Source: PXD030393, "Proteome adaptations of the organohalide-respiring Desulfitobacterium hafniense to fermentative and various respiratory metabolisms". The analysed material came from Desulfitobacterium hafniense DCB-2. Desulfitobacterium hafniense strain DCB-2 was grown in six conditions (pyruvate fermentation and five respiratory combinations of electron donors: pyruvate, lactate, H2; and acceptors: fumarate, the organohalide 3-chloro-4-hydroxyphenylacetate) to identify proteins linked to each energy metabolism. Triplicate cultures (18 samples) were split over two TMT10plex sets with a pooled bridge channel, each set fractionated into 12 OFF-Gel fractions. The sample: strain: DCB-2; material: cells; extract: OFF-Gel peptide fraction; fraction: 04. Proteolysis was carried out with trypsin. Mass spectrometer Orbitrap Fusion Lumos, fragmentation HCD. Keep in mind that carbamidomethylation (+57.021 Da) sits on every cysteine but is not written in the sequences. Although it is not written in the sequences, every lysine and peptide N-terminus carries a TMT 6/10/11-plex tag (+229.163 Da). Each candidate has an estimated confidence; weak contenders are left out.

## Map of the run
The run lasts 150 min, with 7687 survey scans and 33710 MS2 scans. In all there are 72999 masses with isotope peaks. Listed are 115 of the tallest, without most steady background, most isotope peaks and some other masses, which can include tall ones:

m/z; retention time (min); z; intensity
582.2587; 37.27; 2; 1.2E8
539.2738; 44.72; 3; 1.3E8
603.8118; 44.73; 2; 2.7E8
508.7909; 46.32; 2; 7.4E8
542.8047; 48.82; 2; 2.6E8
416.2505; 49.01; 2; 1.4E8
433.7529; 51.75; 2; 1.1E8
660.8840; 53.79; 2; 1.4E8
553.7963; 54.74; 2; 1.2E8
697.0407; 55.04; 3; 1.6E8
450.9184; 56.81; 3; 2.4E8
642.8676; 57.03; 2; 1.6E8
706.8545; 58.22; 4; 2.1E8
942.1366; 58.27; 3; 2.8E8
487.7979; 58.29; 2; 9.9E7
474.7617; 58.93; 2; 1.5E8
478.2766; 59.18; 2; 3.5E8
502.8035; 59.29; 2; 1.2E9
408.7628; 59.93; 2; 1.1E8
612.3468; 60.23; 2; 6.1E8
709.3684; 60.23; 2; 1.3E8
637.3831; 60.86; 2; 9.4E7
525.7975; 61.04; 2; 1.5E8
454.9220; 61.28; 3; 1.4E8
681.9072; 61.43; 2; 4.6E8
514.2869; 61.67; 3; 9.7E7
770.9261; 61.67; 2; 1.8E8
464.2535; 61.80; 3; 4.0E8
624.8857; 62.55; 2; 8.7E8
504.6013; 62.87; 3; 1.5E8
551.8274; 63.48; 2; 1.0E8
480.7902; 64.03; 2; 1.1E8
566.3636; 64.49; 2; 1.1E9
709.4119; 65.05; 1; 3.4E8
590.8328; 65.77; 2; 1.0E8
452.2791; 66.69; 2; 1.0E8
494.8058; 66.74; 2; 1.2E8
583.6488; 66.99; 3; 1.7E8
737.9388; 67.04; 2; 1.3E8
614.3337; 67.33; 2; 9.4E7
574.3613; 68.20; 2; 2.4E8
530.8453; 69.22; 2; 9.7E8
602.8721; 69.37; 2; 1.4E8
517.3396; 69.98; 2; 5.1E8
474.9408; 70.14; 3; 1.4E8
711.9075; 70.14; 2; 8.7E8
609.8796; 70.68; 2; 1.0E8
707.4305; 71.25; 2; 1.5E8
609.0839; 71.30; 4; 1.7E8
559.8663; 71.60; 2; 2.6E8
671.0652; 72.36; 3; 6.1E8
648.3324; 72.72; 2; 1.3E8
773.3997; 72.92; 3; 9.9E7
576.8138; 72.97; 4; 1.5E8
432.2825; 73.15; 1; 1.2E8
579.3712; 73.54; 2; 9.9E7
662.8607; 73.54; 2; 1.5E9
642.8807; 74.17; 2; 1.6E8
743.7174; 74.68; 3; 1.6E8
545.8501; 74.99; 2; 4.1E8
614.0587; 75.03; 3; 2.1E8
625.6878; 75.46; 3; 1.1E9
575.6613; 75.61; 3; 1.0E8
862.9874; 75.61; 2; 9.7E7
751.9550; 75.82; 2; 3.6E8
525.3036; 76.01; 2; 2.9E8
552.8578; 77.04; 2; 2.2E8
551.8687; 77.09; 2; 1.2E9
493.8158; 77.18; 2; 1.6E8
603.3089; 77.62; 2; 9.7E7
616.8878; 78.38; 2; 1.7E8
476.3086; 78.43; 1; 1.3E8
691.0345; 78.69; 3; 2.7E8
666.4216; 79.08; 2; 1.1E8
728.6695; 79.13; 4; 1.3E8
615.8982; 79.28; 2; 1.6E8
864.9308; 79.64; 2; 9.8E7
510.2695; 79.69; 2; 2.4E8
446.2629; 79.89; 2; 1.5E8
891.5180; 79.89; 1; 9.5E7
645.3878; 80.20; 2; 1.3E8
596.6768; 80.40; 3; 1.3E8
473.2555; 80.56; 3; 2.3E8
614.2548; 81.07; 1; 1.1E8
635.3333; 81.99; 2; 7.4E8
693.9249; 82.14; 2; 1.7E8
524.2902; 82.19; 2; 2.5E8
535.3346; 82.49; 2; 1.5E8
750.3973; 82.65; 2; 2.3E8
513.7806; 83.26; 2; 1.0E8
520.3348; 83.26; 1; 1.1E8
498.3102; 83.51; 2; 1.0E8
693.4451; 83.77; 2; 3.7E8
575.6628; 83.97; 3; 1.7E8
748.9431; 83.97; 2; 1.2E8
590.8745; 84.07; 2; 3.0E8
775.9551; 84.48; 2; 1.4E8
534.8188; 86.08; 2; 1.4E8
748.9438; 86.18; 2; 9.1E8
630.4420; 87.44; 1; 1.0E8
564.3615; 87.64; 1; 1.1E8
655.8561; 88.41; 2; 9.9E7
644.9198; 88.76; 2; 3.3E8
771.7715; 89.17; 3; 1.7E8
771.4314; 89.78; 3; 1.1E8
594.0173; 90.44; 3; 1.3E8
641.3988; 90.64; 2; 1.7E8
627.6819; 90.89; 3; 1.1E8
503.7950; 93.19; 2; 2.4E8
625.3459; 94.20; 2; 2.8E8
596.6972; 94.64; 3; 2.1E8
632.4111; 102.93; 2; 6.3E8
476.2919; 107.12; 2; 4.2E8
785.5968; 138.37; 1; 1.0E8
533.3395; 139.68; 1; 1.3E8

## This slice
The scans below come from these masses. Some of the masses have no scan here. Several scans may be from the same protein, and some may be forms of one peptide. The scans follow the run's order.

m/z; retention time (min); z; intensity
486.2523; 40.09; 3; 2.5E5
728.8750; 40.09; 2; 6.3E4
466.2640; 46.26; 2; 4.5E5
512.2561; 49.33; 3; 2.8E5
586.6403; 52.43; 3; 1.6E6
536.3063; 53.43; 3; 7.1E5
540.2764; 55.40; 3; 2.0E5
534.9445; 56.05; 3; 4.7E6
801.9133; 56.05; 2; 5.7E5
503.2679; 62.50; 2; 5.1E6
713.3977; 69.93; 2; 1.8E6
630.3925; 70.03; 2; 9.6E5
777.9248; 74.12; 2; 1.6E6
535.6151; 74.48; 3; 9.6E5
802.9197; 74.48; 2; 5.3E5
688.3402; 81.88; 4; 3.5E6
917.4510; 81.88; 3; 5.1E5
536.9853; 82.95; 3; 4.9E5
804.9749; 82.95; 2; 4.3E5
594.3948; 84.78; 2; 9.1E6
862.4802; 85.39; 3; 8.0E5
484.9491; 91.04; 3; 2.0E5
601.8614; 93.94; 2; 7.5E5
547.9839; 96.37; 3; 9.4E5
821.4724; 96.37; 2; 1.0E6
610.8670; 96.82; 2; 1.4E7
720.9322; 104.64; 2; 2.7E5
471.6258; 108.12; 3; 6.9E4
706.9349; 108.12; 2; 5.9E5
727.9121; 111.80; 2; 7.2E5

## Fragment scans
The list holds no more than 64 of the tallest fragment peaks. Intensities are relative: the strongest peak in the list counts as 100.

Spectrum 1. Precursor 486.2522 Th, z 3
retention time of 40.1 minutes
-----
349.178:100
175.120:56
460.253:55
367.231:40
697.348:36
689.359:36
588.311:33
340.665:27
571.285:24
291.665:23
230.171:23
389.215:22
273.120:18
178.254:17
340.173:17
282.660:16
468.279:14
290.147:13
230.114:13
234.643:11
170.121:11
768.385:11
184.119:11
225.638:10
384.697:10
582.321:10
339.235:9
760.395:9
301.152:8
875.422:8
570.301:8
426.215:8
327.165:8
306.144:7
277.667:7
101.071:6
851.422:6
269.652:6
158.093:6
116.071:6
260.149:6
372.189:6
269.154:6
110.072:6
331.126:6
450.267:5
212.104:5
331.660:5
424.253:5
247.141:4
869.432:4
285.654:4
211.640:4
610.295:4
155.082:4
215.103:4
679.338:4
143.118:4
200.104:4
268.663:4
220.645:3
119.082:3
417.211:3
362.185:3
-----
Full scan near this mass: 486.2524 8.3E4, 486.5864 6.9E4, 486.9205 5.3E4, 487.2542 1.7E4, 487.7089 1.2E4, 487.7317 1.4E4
Annotation: 101.071 (imm Q), 110.072 (imm H), 158.093 (y1-NH3), 175.120 (y1), 184.119 (b1++), 200.104 (int(QA)), 212.104 (int(TQ-H2O)), 215.103 (int(VD)), 225.638 (b2-H2O++), 230.114 (int(TQ)), 230.171 (whole tag), 234.643 (b2++), 273.120 (y2-NH3), 282.660 (b3-H2O++), 285.654 (y5-H2O++), 290.147 (y2), 291.665 (b3++), 301.152 (int(ATQ)), 331.126 (int(TND)), 339.235 (a1), 340.173 (b4-H2O++), 340.665 (b4-NH3++), 349.178 (b4++), 367.231 (b1), 372.189 (y3-NH3), 384.697 (b5++), 389.215 (y3), 426.215 (b6-H2O++), 450.267 (b2-H2O), 460.253 (y4), 468.279 (b2), 570.301 (y5-H2O), 571.285 (y5-NH3), 582.321 (b3), 588.311 (y5), 679.338 (b4-H2O), 689.359 (y6), 697.348 (b4), 760.395 (y7), 768.385 (b5), 851.422 (b6-H2O), 869.432 (b6), 875.422 (y8)
Ranking:
1. HTNDATQAVDR (0.99)

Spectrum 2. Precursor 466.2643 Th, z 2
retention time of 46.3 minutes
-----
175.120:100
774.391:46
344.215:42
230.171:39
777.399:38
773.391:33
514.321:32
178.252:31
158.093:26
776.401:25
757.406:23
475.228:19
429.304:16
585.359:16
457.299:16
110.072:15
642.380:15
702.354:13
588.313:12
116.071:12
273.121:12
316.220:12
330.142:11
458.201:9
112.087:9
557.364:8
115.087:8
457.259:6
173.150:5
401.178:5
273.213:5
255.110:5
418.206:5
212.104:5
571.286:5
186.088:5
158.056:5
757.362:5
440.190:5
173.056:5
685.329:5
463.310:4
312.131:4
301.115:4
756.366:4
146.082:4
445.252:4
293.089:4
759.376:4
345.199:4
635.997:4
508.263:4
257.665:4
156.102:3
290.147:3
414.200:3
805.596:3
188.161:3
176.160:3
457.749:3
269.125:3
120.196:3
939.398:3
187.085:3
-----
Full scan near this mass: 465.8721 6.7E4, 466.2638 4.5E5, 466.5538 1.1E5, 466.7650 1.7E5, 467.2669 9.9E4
Annotation: 112.087 (imm R-NH3), 158.093 (y1-NH3), 173.056 (int(GD)), 175.120 (y1), 186.088 (int(GAG)), 230.171 (whole tag), 273.121 (y2-NH3), 290.147 (y2), 301.115 (int(GAGD)), 316.220 (a1), 330.142 (y3-NH3), 344.215 (b1), 401.178 (y4-NH3), 418.206 (y4), 429.304 (a2), 457.259 (parent-H2O++), 457.299 (b2), 457.749 (parent-NH3++), 458.201 (y5-NH3), 475.228 (y5), 514.321 (b3), 557.364 (a4), 571.286 (y6-NH3), 585.359 (b4), 588.313 (y6), 642.380 (b5), 757.406 (b6)
Ranking:
1. NIGAGDR (0.99)

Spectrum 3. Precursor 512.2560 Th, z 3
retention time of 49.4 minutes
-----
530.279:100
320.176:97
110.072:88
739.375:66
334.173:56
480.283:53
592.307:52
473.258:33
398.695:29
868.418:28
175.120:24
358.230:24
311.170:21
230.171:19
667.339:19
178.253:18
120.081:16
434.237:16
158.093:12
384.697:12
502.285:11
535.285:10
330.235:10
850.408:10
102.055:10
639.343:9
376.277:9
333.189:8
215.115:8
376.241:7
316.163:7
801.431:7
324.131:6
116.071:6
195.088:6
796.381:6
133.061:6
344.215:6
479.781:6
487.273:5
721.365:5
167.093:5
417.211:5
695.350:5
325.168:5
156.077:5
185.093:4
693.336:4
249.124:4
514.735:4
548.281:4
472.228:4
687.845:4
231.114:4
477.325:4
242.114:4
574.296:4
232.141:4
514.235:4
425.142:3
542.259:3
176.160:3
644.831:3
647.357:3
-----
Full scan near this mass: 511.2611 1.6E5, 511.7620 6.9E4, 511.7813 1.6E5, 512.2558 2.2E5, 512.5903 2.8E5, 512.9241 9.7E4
Annotation: 102.055 (imm E), 110.072 (imm H), 120.081 (imm F), 158.093 (y1-NH3), 167.093 (int(GH-CO)), 175.120 (y1), 195.088 (int(GH)), 215.115 (y2-NH3), 230.171 (whole tag), 232.141 (y2), 316.163 (y3-NH3), 324.131 (int(GHE)), 325.168 (b4-H2O++), 330.235 (a1), 333.189 (y3), 334.173 (b4++), 358.230 (b1), 398.695 (b5++), 417.211 (y4-NH3), 434.237 (y4), 472.228 (b6++), 473.258 (b2), 502.285 (a3), 530.279 (b3), 535.285 (y5), 542.259 (b8-H2O++), 574.296 (y6-H2O), 592.307 (y6), 639.343 (a4), 667.339 (b4), 721.365 (y7-H2O), 739.375 (y7), 796.381 (b5), 850.408 (y8-H2O), 868.418 (y8)
Ranking:
1. QN[Deamidated]GHEFGTTTGR (0.98)

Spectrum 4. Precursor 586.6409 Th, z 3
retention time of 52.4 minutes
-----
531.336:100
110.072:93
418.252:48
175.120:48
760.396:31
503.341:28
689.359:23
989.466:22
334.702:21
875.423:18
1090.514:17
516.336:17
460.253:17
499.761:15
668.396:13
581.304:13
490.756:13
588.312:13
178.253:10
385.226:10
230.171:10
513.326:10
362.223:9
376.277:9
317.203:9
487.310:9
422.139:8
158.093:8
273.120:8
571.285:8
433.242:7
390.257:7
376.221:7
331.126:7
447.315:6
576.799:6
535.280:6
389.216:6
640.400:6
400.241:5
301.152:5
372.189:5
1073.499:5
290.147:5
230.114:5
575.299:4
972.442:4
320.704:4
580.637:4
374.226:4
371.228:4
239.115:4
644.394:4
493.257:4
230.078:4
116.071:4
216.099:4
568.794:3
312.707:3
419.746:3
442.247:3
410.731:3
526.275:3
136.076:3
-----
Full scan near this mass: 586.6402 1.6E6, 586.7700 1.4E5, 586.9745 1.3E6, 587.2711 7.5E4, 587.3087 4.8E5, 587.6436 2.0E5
Against scan 1, this peptide measures about 301.17 Da heavier. Recurring here: that scan's y1, y2, y3, y4, y5, y6, y7 and y8. Moved by the same mass, divided by the ion's charge: scan 1's b1 to 668.396 (b4 here), b1++ to 334.702 (b4++ here), b2++ to 385.226 (b5++ here), b3++ to 442.247 (b6++ here), b4++ to 499.761 (b7++ here).
Annotation: 110.072 (imm H), 158.093 (y1-NH3), 175.120 (y1), 216.099 (int(TN)), 230.078 (int(ND)), 230.114 (int(TQ)), 230.171 (whole tag), 239.115 (int(HT)), 273.120 (y2-NH3), 290.147 (y2), 301.152 (int(ATQ)), 317.203 (b1), 331.126 (int(TND)), 334.702 (b4++), 372.189 (y3-NH3), 376.221 (b5-H2O++), 385.226 (b5++), 389.216 (y3), 390.257 (a2), 400.241 (b2-H2O), 418.252 (b2), 433.242 (b6-H2O++), 442.247 (b6++), 460.253 (y4), 490.756 (b7-H2O++), 499.761 (b7++), 503.341 (a3), 513.326 (b3-H2O), 526.275 (b8-H2O++), 531.336 (b3), 535.280 (b8++), 571.285 (y5-NH3), 576.799 (b9-H2O++), 580.637 (parent-H2O+++), 588.312 (y5), 640.400 (a4), 668.396 (b4), 689.359 (y6), 760.396 (y7), 875.423 (y8), 972.442 (y9-NH3), 989.466 (y9), 1073.499 (y10-NH3), 1090.514 (y10)
Ranking:
1. STLHTNDATQAVDR (0.99)

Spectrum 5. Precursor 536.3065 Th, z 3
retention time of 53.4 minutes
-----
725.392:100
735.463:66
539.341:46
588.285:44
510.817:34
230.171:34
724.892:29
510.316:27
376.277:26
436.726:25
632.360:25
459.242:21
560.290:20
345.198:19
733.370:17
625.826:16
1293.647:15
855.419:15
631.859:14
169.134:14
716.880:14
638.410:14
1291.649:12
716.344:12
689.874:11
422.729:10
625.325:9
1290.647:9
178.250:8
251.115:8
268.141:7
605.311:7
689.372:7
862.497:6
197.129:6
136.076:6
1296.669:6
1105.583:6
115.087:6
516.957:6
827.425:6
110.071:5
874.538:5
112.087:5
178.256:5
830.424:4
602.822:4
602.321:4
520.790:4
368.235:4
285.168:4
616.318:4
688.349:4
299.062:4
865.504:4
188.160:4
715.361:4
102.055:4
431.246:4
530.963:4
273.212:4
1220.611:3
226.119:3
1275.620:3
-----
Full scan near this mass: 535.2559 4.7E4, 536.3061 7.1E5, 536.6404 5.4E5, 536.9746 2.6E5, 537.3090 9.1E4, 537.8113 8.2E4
Annotation: 102.055 (imm E), 112.087 (imm R-NH3), 136.076 (imm Y), 169.134 (int(PV-CO)), 197.129 (int(PV)), 230.171 (whole tag), 285.168 (int(QR)), 345.198 (b1), 368.235 (y4++), 376.277 (y1), 431.246 (a2), 436.726 (b5++), 459.242 (b2), 510.316 (y6++), 510.817 (y6++ isotope), 539.341 (y2), 560.290 (a3), 588.285 (b3), 616.318 (b8++), 631.859 (y8++), 638.410 (y3), 688.349 (a4), 716.344 (b4), 735.463 (y4), 855.419 (b5-NH3), 874.538 (y5-NH3)
Ranking:
1. DNEQRPVYK (0.99)

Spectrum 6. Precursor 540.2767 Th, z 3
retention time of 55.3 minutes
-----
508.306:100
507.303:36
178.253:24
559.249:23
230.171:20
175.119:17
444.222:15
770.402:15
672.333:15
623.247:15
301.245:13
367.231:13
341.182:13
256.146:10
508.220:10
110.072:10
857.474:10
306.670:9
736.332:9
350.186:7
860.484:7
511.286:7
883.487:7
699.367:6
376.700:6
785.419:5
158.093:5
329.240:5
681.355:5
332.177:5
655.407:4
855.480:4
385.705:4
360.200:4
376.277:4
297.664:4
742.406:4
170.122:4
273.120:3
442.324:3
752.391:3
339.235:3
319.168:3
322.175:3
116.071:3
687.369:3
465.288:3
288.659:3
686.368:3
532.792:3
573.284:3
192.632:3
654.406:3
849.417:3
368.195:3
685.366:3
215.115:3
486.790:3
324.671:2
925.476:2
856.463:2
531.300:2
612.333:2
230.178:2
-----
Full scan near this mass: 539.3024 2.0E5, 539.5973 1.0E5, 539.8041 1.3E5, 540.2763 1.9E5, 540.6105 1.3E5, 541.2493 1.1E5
Annotation: 110.072 (imm H), 158.093 (y1-NH3), 175.119 (y1), 230.171 (whole tag), 256.146 (b2++), 273.120 (y2-NH3), 297.664 (b3-H2O++), 306.670 (b3++), 341.182 (b4-H2O++), 350.186 (b4++), 376.700 (b5-H2O++), 385.705 (b5++), 444.222 (y4-CH4SO), 508.220 (y4), 511.286 (b2), 559.249 (y5-CH4SO), 612.333 (b3), 623.247 (y5), 672.333 (y6-CH4SO), 681.355 (b4-H2O), 699.367 (b4), 736.332 (y6), 742.406 (a5), 752.391 (b5-H2O), 770.402 (b5), 785.419 (y7-CH4SO), 849.417 (y7), 883.487 (b6)
Ranking:
1. H[Oxidation]QTSALIDAM[Oxidation]DR (0.40)

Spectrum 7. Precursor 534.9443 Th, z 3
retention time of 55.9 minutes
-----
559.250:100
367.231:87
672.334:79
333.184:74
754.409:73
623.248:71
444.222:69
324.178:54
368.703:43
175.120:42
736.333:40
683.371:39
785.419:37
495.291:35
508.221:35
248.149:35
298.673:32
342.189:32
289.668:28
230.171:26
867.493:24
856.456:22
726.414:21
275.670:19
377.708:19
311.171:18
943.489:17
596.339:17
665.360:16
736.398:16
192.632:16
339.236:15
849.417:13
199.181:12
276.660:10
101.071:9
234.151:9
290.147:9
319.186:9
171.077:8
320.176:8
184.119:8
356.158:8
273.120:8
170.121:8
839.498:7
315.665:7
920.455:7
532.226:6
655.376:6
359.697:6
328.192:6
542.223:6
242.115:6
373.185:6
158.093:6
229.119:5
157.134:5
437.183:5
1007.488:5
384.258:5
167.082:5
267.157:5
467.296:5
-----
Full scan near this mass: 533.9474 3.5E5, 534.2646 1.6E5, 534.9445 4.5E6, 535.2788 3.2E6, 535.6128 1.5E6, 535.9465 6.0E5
Annotation: 101.071 (imm Q), 158.093 (y1-NH3), 175.120 (y1), 184.119 (b1++), 229.119 (int(ID)), 230.171 (whole tag), 248.149 (b2++), 273.120 (y2-NH3), 289.668 (b3-H2O++), 290.147 (y2), 298.673 (b3++), 333.184 (b4-H2O++), 339.236 (a1), 342.189 (b4++), 367.231 (b1), 368.703 (b5-H2O++), 373.185 (y3-CH4SO), 377.708 (b5++), 437.183 (y3), 444.222 (y4-CH4SO), 467.296 (a2), 495.291 (b2), 508.221 (y4), 559.250 (y5-CH4SO), 596.339 (b3), 623.248 (y5), 655.376 (a4), 665.360 (b4-H2O), 672.334 (y6-CH4SO), 683.371 (b4), 726.414 (a5), 736.333 (y6), 736.398 (b5-H2O), 754.409 (b5), 785.419 (y7-CH4SO), 839.498 (a6), 849.417 (y7), 856.456 (y8-CH4SO), 867.493 (b6), 920.455 (y8), 943.489 (y9-CH4SO), 1007.488 (y9)
Ranking:
1. HQTSALIDAM[Oxidation]DR (0.99)

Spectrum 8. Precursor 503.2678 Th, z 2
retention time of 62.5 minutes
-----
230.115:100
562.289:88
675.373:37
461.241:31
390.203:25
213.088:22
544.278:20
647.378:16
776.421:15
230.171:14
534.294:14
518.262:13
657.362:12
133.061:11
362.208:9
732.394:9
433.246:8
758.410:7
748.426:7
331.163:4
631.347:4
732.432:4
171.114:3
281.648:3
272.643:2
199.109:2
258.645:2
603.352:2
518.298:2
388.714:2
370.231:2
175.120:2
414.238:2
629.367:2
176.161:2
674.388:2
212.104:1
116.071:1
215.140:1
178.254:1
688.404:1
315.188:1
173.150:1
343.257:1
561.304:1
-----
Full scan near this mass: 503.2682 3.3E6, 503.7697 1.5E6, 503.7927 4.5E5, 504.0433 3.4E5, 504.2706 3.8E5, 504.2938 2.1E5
Annotation: 133.061 (y1), 171.114 (int(TP-CO)), 199.109 (int(TP)), 212.104 (y2-H2O), 213.088 (y2-NH3), 215.140 (int(TI)), 230.115 (y2), 230.171 (whole tag), 331.163 (y3), 362.208 (a1), 390.203 (b1), 433.246 (a2), 461.241 (b2), 534.294 (a3), 544.278 (b3-H2O), 562.289 (b3), 647.378 (a4), 657.362 (b4-H2O), 675.373 (b4), 748.426 (a5), 758.410 (b5-H2O), 776.421 (b5)
Ranking:
1. CATITPN (0.99)

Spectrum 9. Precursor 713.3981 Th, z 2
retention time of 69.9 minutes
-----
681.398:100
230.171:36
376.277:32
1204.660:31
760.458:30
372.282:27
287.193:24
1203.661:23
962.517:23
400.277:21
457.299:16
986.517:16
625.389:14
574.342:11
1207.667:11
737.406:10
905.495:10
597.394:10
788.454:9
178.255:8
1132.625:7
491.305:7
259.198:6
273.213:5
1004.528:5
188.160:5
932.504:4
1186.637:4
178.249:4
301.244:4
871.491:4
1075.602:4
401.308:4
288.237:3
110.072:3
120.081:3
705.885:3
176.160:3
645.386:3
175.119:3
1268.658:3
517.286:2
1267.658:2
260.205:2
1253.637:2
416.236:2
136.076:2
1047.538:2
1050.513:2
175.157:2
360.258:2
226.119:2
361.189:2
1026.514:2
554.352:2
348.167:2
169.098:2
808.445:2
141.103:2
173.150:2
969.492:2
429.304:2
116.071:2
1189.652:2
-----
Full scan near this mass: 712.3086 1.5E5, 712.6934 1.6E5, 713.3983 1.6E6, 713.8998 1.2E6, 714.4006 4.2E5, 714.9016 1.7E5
Annotation: 136.076 (imm Y), 226.119 (int(GPA)), 230.171 (whole tag), 259.198 (a1), 287.193 (b1), 372.282 (a2), 376.277 (y1), 400.277 (b2), 429.304 (a3), 457.299 (b3), 491.305 (y2), 554.352 (b4), 574.342 (y3-CH4SO), 597.394 (a5), 625.389 (b5), 681.398 (parent-CH4SO++), 737.406 (y4-CH4SO), 760.458 (a6), 788.454 (b6), 808.445 (y5-CH4SO), 871.491 (b7-CH4SO), 905.495 (y6-CH4SO), 962.517 (y7-CH4SO), 969.492 (y6), 986.517 (b8-CH4SO), 1026.514 (y7), 1050.513 (b8), 1075.602 (y8-CH4SO)
Ranking:
1. GIGPAYM[Oxidation]DK (0.99)

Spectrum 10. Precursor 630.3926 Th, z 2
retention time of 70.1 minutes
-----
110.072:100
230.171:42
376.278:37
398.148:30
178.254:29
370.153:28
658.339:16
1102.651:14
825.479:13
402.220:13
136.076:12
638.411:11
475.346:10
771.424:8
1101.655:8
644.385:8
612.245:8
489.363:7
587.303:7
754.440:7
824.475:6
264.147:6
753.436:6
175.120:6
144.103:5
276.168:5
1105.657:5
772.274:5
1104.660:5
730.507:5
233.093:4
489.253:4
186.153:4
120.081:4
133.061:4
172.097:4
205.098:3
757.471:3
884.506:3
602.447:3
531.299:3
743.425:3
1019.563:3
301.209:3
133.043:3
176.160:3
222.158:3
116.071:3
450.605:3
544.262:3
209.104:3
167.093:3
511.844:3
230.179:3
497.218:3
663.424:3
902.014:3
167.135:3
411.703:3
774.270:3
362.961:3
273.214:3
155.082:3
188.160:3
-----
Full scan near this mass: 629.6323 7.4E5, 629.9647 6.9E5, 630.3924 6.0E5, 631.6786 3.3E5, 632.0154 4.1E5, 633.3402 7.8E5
Annotation: 230.171 (whole tag), 376.278 (y1), 402.220 (b2), 489.363 (y2), 587.303 (b4), 602.447 (y3), 658.339 (b5), 730.507 (y5), 743.425 (a6), 771.424 (b6), 884.506 (b7)
Ranking:
1. GDQGAILK (0.99)

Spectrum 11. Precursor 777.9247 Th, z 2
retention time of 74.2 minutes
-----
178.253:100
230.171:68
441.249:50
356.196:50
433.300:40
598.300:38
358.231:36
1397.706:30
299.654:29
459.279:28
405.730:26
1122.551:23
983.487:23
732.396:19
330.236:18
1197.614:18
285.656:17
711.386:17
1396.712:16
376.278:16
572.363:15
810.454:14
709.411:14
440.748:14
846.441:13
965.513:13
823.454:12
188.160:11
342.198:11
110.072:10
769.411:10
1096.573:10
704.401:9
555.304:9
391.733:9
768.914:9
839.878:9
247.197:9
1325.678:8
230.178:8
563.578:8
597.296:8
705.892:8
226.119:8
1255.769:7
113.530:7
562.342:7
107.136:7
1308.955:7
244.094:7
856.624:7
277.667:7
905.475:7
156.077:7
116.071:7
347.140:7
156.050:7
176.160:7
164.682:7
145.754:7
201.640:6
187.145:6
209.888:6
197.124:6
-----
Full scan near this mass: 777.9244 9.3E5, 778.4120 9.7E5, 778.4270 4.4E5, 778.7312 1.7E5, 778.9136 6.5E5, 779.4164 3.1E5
Annotation: 230.171 (whole tag), 330.236 (a1), 358.231 (b1), 376.278 (y1), 433.300 (y2), 459.279 (b2), 562.342 (y3), 572.363 (b3), 704.401 (a4), 709.411 (y4), 732.396 (b4), 768.914 (parent-H2O++), 769.411 (parent-NH3++), 823.454 (y5), 846.441 (b5), 983.487 (y6), 1096.573 (y7), 1122.551 (b7), 1197.614 (y8)
Ranking:
1. QTICNFEGK (0.99)

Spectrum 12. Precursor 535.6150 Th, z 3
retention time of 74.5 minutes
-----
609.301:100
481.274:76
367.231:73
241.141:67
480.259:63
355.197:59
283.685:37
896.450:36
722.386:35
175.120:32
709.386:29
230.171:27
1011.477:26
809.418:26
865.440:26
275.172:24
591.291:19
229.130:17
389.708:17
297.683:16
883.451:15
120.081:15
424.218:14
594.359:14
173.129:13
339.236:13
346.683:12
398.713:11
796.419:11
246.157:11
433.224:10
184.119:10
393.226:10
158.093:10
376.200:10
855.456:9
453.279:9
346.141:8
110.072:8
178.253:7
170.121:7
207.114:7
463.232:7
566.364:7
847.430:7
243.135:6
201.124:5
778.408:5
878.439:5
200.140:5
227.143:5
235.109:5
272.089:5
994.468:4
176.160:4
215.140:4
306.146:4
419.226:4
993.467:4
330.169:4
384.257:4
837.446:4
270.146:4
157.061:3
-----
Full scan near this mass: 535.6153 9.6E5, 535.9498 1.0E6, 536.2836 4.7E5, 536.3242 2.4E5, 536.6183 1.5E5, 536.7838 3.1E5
Annotation: 110.072 (imm H), 120.081 (imm F), 158.093 (y1-NH3), 173.129 (int(SI-CO)), 175.120 (y1), 184.119 (b1++), 201.124 (int(SI)), 207.114 (int(SF-CO)), 215.140 (int(IE-CO)), 229.130 (y2-NH3), 230.171 (whole tag), 235.109 (int(SF)), 241.141 (b2++), 243.135 (int(IE)), 246.157 (y2), 297.683 (b3++), 306.146 (int(SFA)), 330.169 (int(SIE)), 339.236 (a1), 346.683 (b4-NH3++), 355.197 (b4++), 367.231 (b1), 376.200 (y3-NH3), 389.708 (b5-H2O++), 393.226 (y3), 398.713 (b5++), 433.224 (b6-H2O++), 453.279 (a2), 463.232 (y4-NH3), 480.259 (y4), 481.274 (b2), 566.364 (a3), 591.291 (y5-H2O), 594.359 (b3), 609.301 (y5), 709.386 (b4), 722.386 (y6), 778.408 (b5-H2O), 796.419 (b5), 809.418 (y7), 855.456 (a6), 865.440 (b6-H2O), 878.439 (y8-H2O), 883.451 (b6), 896.450 (y8), 993.467 (y9-H2O), 994.468 (y9-H2O isotope), 1011.477 (y9)
Ranking:
1. HNLDSSIESFAR (0.99)

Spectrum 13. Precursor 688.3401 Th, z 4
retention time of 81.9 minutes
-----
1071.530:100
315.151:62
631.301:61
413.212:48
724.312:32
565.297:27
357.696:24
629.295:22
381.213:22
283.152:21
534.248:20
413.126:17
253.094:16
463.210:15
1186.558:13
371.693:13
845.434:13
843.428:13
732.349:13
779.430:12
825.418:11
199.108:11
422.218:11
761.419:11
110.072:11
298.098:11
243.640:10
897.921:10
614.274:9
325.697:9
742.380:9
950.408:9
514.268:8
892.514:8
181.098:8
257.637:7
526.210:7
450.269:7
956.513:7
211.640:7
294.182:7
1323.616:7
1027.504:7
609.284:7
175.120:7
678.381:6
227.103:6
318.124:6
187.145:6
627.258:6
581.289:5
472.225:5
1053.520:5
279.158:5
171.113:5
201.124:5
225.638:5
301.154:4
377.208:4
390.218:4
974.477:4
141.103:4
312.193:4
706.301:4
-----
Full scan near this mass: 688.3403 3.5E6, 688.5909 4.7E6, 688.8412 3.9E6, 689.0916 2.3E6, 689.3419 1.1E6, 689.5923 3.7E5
Annotation: 110.072 (imm H), 171.113 (int(PT-CO)), 175.120 (y1), 181.098 (int(PT-H2O)), 199.108 (int(PT)), 227.103 (int(PE)), 253.094 (int(HD)), 257.637 (b2++), 294.182 (int(TIP-H2O)), 298.098 (int(CH)), 312.193 (int(TIP)), 315.151 (b3++), 318.124 (y2-NH3), 371.693 (b4++), 377.208 (b1), 413.126 (int(CHD)), 413.212 (b5-H2O++), 422.218 (b5++), 450.269 (b2-CH4SO), 463.210 (y4), 472.225 (int(PTLC)), 514.268 (b2), 526.210 (int(LCHD)), 534.248 (y5), 565.297 (b3-CH4SO), 609.284 (int(PTLCH)), 614.274 (y6-NH3), 629.295 (b3), 631.301 (y6), 678.381 (b4-CH4SO), 724.312 (int(PTLCHD)), 732.349 (y7), 742.380 (b4), 779.430 (b5-CH4SO), 825.418 (b5-H2O), 843.428 (b5), 845.434 (y8), 892.514 (b6-CH4SO), 897.921 (y16++), 956.513 (b6), 974.477 (y9), 1053.520 (y10-H2O), 1071.530 (y10), 1186.558 (y11), 1323.616 (y12)
Ranking:
1. M[Oxidation]HDITIPTLCHDPELTPAGACR (0.99)

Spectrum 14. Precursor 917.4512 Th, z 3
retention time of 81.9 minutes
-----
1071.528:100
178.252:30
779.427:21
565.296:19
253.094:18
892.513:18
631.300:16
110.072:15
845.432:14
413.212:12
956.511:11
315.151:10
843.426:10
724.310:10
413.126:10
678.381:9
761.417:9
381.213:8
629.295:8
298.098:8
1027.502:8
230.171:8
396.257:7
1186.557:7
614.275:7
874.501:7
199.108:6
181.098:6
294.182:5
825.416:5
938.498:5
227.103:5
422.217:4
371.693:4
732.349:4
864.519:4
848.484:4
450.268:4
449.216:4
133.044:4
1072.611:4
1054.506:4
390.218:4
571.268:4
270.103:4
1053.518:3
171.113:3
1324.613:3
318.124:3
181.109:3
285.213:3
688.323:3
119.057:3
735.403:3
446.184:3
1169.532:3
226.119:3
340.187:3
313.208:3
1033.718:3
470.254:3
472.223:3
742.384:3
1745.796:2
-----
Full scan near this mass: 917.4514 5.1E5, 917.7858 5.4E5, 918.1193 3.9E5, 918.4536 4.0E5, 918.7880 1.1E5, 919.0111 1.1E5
The same neutral mass as scan 13, at another charge and at about the same time. The peaks in common include scan 13's b5, b5++, b6, y6, y7, y8, y10 and y11.
Annotation: 110.072 (imm H), 133.044 (imm C(cam)), 171.113 (int(PT-CO)), 181.098 (int(PT-H2O)), 199.108 (int(PT)), 226.119 (int(PAG)), 227.103 (int(PE)), 230.171 (whole tag), 253.094 (int(HD)), 270.103 (int(CH-CO)), 298.098 (int(CH)), 315.151 (b3++), 318.124 (y2-NH3), 340.187 (int(PEL)), 371.693 (b4++), 413.126 (int(CHD)), 413.212 (b5-H2O++), 422.217 (b5++), 446.184 (y4-NH3), 450.268 (b2-CH4SO), 472.223 (int(PTLC)), 565.296 (b3-CH4SO), 614.275 (y6-NH3), 629.295 (b3), 631.300 (y6), 678.381 (b4-CH4SO), 724.310 (int(PTLCHD)), 732.349 (y7), 742.384 (b4), 779.427 (b5-CH4SO), 825.416 (b5-H2O), 843.426 (b5), 845.432 (y8), 892.513 (b6-CH4SO), 938.498 (b6-H2O), 956.511 (b6), 1053.518 (y10-H2O), 1054.506 (y10-NH3), 1071.528 (y10), 1169.532 (y11-NH3), 1186.557 (y11)
Ranking:
1. M[Oxidation]HDITIPTLCHDPELTPAGACR (0.90)

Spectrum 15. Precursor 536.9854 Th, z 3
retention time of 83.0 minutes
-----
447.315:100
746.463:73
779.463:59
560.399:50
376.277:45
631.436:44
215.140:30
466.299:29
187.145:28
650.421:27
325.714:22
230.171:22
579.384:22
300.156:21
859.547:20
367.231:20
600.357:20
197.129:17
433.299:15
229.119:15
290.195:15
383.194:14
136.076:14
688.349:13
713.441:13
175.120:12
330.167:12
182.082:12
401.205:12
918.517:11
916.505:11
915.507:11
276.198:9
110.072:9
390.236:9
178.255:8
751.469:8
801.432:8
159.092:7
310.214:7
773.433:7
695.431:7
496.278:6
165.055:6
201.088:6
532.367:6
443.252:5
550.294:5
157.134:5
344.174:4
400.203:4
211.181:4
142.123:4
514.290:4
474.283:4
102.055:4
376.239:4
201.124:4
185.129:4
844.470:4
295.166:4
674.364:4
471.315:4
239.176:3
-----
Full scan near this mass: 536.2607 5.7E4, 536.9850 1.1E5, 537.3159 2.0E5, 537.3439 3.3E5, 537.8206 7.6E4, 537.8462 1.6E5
Annotation: 136.076 (imm Y), 230.171 (whole tag), 376.277 (y1), 433.299 (y2), 532.367 (y3), 688.349 (b5), 695.431 (y4), 773.433 (a6), 801.432 (b6)
Ranking:
1. DASGQIIYVGK (0.90)

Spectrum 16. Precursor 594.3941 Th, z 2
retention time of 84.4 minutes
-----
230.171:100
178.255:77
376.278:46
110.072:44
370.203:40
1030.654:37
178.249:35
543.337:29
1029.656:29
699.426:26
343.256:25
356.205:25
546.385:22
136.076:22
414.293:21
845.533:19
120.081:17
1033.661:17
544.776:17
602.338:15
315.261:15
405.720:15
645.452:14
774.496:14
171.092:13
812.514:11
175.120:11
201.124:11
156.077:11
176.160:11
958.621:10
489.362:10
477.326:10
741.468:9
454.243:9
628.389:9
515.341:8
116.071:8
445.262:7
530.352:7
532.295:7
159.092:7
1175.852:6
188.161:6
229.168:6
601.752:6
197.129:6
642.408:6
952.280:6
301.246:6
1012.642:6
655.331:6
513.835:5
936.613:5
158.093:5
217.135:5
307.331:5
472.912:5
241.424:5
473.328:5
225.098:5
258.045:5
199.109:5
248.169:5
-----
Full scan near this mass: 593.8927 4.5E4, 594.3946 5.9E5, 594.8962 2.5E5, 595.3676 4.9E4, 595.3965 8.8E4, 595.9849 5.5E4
Annotation: 230.171 (whole tag), 315.261 (a1), 343.256 (b1), 376.278 (y1), 414.293 (b2), 489.362 (y2), 515.341 (a3), 543.337 (b3), 546.385 (y3), 642.408 (b4), 645.452 (y4), 699.426 (b5), 774.496 (y5), 812.514 (b6), 845.533 (y6)
Ranking:
1. LAEVGIK (0.99)

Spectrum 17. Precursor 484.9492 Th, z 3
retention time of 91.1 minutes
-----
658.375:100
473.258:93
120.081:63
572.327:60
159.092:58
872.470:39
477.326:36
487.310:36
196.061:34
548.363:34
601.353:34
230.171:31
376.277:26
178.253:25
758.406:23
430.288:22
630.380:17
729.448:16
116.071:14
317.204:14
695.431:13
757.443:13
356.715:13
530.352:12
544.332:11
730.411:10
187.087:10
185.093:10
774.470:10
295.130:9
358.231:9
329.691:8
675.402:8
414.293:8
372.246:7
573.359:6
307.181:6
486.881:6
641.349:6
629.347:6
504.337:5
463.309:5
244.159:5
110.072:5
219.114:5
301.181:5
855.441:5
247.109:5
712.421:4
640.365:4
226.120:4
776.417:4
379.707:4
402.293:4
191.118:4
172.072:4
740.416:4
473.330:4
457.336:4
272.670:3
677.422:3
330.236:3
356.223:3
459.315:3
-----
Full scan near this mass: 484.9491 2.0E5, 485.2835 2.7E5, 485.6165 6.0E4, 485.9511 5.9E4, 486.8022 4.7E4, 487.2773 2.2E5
Annotation: 120.081 (imm F), 159.092 (imm W), 191.118 (int(FA-CO)), 219.114 (int(FA)), 230.171 (whole tag), 330.236 (a1), 358.231 (b1), 376.277 (y1), 459.315 (y2-H2O), 473.258 (b2), 477.326 (y2), 530.352 (y3-H2O), 544.332 (a3), 548.363 (y3), 572.327 (b3), 677.422 (y4-H2O), 695.431 (y4), 730.411 (a4), 758.406 (b4)
Ranking:
1. QDVWFATK (0.99)

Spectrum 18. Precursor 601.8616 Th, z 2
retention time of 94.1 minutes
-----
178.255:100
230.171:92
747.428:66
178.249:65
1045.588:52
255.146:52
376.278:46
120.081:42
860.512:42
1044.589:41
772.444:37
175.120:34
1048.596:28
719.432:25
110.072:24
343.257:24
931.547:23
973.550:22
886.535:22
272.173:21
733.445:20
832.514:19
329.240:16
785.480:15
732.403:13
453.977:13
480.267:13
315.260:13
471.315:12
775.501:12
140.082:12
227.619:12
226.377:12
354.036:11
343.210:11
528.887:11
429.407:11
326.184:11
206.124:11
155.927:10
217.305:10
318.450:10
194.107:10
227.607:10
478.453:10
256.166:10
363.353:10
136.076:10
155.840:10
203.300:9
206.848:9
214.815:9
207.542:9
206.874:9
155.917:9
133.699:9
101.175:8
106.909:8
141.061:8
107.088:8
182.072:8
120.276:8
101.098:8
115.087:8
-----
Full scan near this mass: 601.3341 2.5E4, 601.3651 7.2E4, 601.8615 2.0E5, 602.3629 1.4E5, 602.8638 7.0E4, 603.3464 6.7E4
Annotation: 120.081 (imm F), 175.120 (y1), 230.171 (whole tag), 255.146 (y2-NH3), 272.173 (y2), 315.260 (a1), 326.184 (y3-NH3), 343.210 (y3), 343.257 (b1), 471.315 (b2), 719.432 (a4), 732.403 (y6), 747.428 (b4), 832.514 (a5), 860.512 (b5), 931.547 (b6)
Ranking:
1. LQEFLAPR (0.99)

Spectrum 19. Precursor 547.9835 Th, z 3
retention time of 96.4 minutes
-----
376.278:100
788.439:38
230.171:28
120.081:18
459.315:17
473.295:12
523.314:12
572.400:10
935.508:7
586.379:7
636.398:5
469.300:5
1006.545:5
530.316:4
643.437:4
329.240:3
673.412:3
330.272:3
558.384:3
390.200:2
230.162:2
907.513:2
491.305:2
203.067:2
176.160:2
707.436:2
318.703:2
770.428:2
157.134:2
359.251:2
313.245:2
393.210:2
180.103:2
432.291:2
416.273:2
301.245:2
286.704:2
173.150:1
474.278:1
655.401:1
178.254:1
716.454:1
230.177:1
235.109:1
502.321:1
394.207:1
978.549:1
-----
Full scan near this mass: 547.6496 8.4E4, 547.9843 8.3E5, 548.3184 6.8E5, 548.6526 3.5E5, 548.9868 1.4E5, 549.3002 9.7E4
Annotation: 120.081 (imm F), 203.067 (int(SD)), 230.171 (whole tag), 286.704 (y3-CH4SO++), 301.245 (a1), 318.703 (y3++), 329.240 (b1), 359.251 (y1-NH3), 376.278 (y1), 416.273 (b2), 459.315 (y2-CH4SO), 473.295 (b3), 523.314 (y2), 558.384 (a4), 572.400 (y3-CH4SO), 586.379 (b4), 636.398 (y3), 643.437 (y4-CH4SO), 655.401 (b5-H2O), 673.412 (b5), 707.436 (y4), 770.428 (b6-H2O), 788.439 (b6), 907.513 (a7), 935.508 (b7), 978.549 (a8), 1006.545 (b8)
Ranking:
1. VSGISDFALM[Oxidation]K (0.99)

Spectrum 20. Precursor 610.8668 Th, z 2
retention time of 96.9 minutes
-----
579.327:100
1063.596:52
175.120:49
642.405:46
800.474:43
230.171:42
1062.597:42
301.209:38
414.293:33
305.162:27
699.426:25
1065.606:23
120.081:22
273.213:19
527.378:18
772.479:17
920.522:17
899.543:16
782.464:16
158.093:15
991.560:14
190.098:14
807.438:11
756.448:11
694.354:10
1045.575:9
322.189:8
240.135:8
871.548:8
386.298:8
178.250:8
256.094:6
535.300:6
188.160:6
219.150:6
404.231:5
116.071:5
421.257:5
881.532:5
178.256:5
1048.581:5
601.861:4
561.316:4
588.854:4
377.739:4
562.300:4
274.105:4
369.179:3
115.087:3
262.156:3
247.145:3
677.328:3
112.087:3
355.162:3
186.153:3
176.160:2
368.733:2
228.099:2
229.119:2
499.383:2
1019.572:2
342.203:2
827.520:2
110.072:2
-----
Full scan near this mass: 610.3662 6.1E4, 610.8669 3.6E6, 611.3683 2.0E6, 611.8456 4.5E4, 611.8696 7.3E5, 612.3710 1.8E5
Annotation: 112.087 (imm R-NH3), 120.081 (imm F), 158.093 (y1-NH3), 175.120 (y1), 219.150 (int(VF-CO)), 229.119 (int(LD)), 230.171 (whole tag), 247.145 (int(VF)), 256.094 (int(DGT-H2O)), 273.213 (a1), 274.105 (int(DGT)), 301.209 (b1), 305.162 (y2-NH3), 322.189 (y2), 342.203 (int(LLD)), 386.298 (a2), 404.231 (y3-NH3), 414.293 (b2), 421.257 (y3), 499.383 (a3), 527.378 (b3), 561.316 (y5-H2O), 562.300 (y5-NH3), 579.327 (y5), 601.861 (parent-H2O++), 642.405 (b4), 677.328 (y6-NH3), 694.354 (y6), 699.426 (b5), 772.479 (a6), 782.464 (b6-H2O), 800.474 (b6), 807.438 (y7), 871.548 (a7), 881.532 (b7-H2O), 899.543 (b7), 920.522 (y8)
Ranking:
1. ALLDGTVFR (0.99)

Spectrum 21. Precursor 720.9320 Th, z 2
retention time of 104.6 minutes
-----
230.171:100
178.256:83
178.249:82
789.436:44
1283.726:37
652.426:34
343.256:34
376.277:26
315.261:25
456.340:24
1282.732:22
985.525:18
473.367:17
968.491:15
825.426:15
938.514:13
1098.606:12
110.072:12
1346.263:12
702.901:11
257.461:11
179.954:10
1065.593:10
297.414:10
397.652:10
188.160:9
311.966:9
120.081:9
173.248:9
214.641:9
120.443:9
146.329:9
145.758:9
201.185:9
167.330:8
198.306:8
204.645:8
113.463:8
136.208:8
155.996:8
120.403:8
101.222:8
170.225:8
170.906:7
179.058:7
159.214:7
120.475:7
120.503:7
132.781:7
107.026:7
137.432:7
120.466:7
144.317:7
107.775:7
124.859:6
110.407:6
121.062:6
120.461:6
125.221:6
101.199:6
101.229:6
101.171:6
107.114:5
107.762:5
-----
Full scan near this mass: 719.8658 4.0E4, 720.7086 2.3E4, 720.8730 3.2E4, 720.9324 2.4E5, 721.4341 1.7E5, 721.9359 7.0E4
Annotation: 230.171 (whole tag), 315.261 (a1), 343.256 (b1), 376.277 (y1), 456.340 (b2), 652.426 (y3), 789.436 (b4), 968.491 (y5-NH3), 985.525 (y5), 1065.593 (b6), 1098.606 (y6)
Ranking:
1. IIW[Dioxidation]DYIK (0.90)

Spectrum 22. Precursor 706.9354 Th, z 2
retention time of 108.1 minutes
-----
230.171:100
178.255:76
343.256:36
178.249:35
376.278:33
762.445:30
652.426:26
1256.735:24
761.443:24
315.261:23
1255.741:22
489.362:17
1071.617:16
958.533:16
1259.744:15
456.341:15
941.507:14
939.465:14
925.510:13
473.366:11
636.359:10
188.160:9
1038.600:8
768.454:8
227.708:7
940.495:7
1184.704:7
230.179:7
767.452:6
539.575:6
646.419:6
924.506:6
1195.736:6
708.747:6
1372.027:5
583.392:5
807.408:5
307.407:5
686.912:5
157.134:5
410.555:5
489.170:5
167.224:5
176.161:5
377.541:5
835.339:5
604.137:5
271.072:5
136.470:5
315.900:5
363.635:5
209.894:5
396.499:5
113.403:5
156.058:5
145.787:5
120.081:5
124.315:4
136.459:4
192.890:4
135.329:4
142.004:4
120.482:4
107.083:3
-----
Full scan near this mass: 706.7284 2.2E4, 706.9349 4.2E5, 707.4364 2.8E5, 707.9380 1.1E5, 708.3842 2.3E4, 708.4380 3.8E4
Compared with scan 21, the neutral mass is about 27.99 Da lighter. Recurring here: that scan's b1, b2, y1 and y3. Moved by the same mass: scan 21's b4 to 761.443.
Annotation: 230.171 (whole tag), 315.261 (a1), 343.256 (b1), 376.278 (y1), 456.341 (b2), 489.362 (y2), 646.419 (b3), 652.426 (y3), 761.443 (b4), 767.452 (y4), 924.506 (b5), 940.495 (y5-NH3)
Ranking:
1. IIW[Trp->Kynurenin]DYIK (0.90)

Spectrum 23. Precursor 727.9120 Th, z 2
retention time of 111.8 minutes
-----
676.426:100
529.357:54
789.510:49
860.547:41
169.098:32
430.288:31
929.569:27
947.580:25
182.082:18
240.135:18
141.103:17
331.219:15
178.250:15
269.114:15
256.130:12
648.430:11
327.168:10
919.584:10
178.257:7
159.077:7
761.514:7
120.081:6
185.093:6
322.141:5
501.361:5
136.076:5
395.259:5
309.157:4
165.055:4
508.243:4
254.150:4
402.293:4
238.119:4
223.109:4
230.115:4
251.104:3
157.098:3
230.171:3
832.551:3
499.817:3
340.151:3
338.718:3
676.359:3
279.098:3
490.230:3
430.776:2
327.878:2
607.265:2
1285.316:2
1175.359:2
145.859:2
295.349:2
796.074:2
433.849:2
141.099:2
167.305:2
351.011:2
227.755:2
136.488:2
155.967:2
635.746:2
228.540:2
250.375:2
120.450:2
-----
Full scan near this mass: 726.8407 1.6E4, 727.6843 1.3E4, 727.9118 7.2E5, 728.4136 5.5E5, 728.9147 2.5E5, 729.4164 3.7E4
Annotation: 120.081 (imm F), 136.076 (imm Y), 141.103 (int(PA-CO)), 157.098 (int(SP-CO)), 159.077 (int(AS)), 169.098 (int(PA)), 182.082 (y1), 185.093 (int(SP)), 230.115 (int(AAS)), 230.171 (whole tag), 238.119 (int(ASP-H2O)), 240.135 (int(PAA)), 251.104 (y2-H2O), 256.130 (int(ASP)), 269.114 (y2), 322.141 (y3-H2O), 327.168 (int(ASPA)), 331.219 (b1), 340.151 (y3), 402.293 (a2), 430.288 (b2), 490.230 (y5-H2O), 501.361 (a3), 508.243 (y5), 529.357 (b3), 648.430 (a4), 676.426 (b4), 761.514 (a5), 789.510 (b5), 832.551 (a6), 860.547 (b6), 919.584 (a7), 929.569 (b7-H2O), 947.580 (b7)
Ranking:
1. TVVFLASPAASY (0.99)

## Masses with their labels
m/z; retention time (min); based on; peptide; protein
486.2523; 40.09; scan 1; HTNDATQAVDR; Twitching motility protein (B8FQ84)
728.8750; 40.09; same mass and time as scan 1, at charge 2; HTNDATQAVDR; Twitching motility protein (B8FQ84)
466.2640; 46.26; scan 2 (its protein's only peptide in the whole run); NIGAGDR; rlmN (rests on one peptide)
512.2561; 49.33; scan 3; QN[Deamidated]GHEFGTTTGR; purA
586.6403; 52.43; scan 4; STLHTNDATQAVDR; Twitching motility protein (B8FQ84)
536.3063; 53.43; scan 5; DNEQRPVYK; UspA domain protein (B8G108)
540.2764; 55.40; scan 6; H[Oxidation]QTSALIDAM[Oxidation]DR (only a guess); uvrC, if the peptide is right
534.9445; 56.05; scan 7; HQTSALIDAM[Oxidation]DR; uvrC
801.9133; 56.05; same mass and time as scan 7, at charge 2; HQTSALIDAM[Oxidation]DR; uvrC
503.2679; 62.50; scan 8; CATITPN; Isocitrate dehydrogenase [NADP] (B8FP50)
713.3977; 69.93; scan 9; GIGPAYM[Oxidation]DK; purA
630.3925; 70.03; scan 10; GDQGAILK; uvrC
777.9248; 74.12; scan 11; QTICNFEGK; Isocitrate dehydrogenase [NADP] (B8FP50)
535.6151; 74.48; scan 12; HNLDSSIESFAR; Isocitrate dehydrogenase [NADP] (B8FP50)
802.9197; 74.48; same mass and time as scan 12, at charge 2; HNLDSSIESFAR; Isocitrate dehydrogenase [NADP] (B8FP50)
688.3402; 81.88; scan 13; M[Oxidation]HDITIPTLCHDPELTPAGACR; 4Fe-4S ferredoxin, iron-sulphur binding, conserved site (B8FRN3)
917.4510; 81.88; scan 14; M[Oxidation]HDITIPTLCHDPELTPAGACR; 4Fe-4S ferredoxin, iron-sulphur binding, conserved site (B8FRN3)
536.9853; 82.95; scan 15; DASGQIIYVGK; uvrC
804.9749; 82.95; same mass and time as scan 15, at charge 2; DASGQIIYVGK; uvrC
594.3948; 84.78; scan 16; LAEVGIK; GTP diphosphokinase (B8FQT9)
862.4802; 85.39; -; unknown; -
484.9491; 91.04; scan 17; QDVWFATK; Isocitrate dehydrogenase [NADP] (B8FP50)
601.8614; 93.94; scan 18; LQEFLAPR; hisS
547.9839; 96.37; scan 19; VSGISDFALM[Oxidation]K; purA
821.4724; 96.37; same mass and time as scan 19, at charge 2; VSGISDFALM[Oxidation]K; purA
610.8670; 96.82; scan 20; ALLDGTVFR; Isocitrate dehydrogenase [NADP] (B8FP50)
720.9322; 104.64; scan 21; IIW[Dioxidation]DYIK; Isocitrate dehydrogenase [NADP] (B8FP50)
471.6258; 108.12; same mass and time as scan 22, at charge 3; IIW[Trp->Kynurenin]DYIK; Isocitrate dehydrogenase [NADP] (B8FP50)
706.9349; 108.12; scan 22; IIW[Trp->Kynurenin]DYIK; Isocitrate dehydrogenase [NADP] (B8FP50)
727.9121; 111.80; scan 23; TVVFLASPAASY; 3-oxoacyl-[acyl-carrier-protein] reductase (B8FRS3)

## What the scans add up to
- Scans 1 and 4: 2 peptides of Twitching motility protein (Dhaf_3527, B8FQ84). These scans cover residues 226-239 of its 344 residues.
- Scans 3, 9 and 19: 3 peptides of Adenylosuccinate synthetase (purA, B8G0I5). These scans cover residues 131-139, 291-302 and 320-330 of its 427 residues.
- Scans 7, 10 and 15: 3 peptides of UvrABC system protein C (uvrC, Q24WC0). These scans cover residues 38-48, 208-215 and 495-506 of its 607 residues. Scan 6 may belong here too.
- Scans 8, 11, 12, 17, 20, 21 and 22: 6 peptides of Isocitrate dehydrogenase [NADP] (Dhaf_1523, B8FP50). These scans cover residues 21-27, 73-79, 101-109, 166-174, 181-192 and 203-210 of its 403 residues.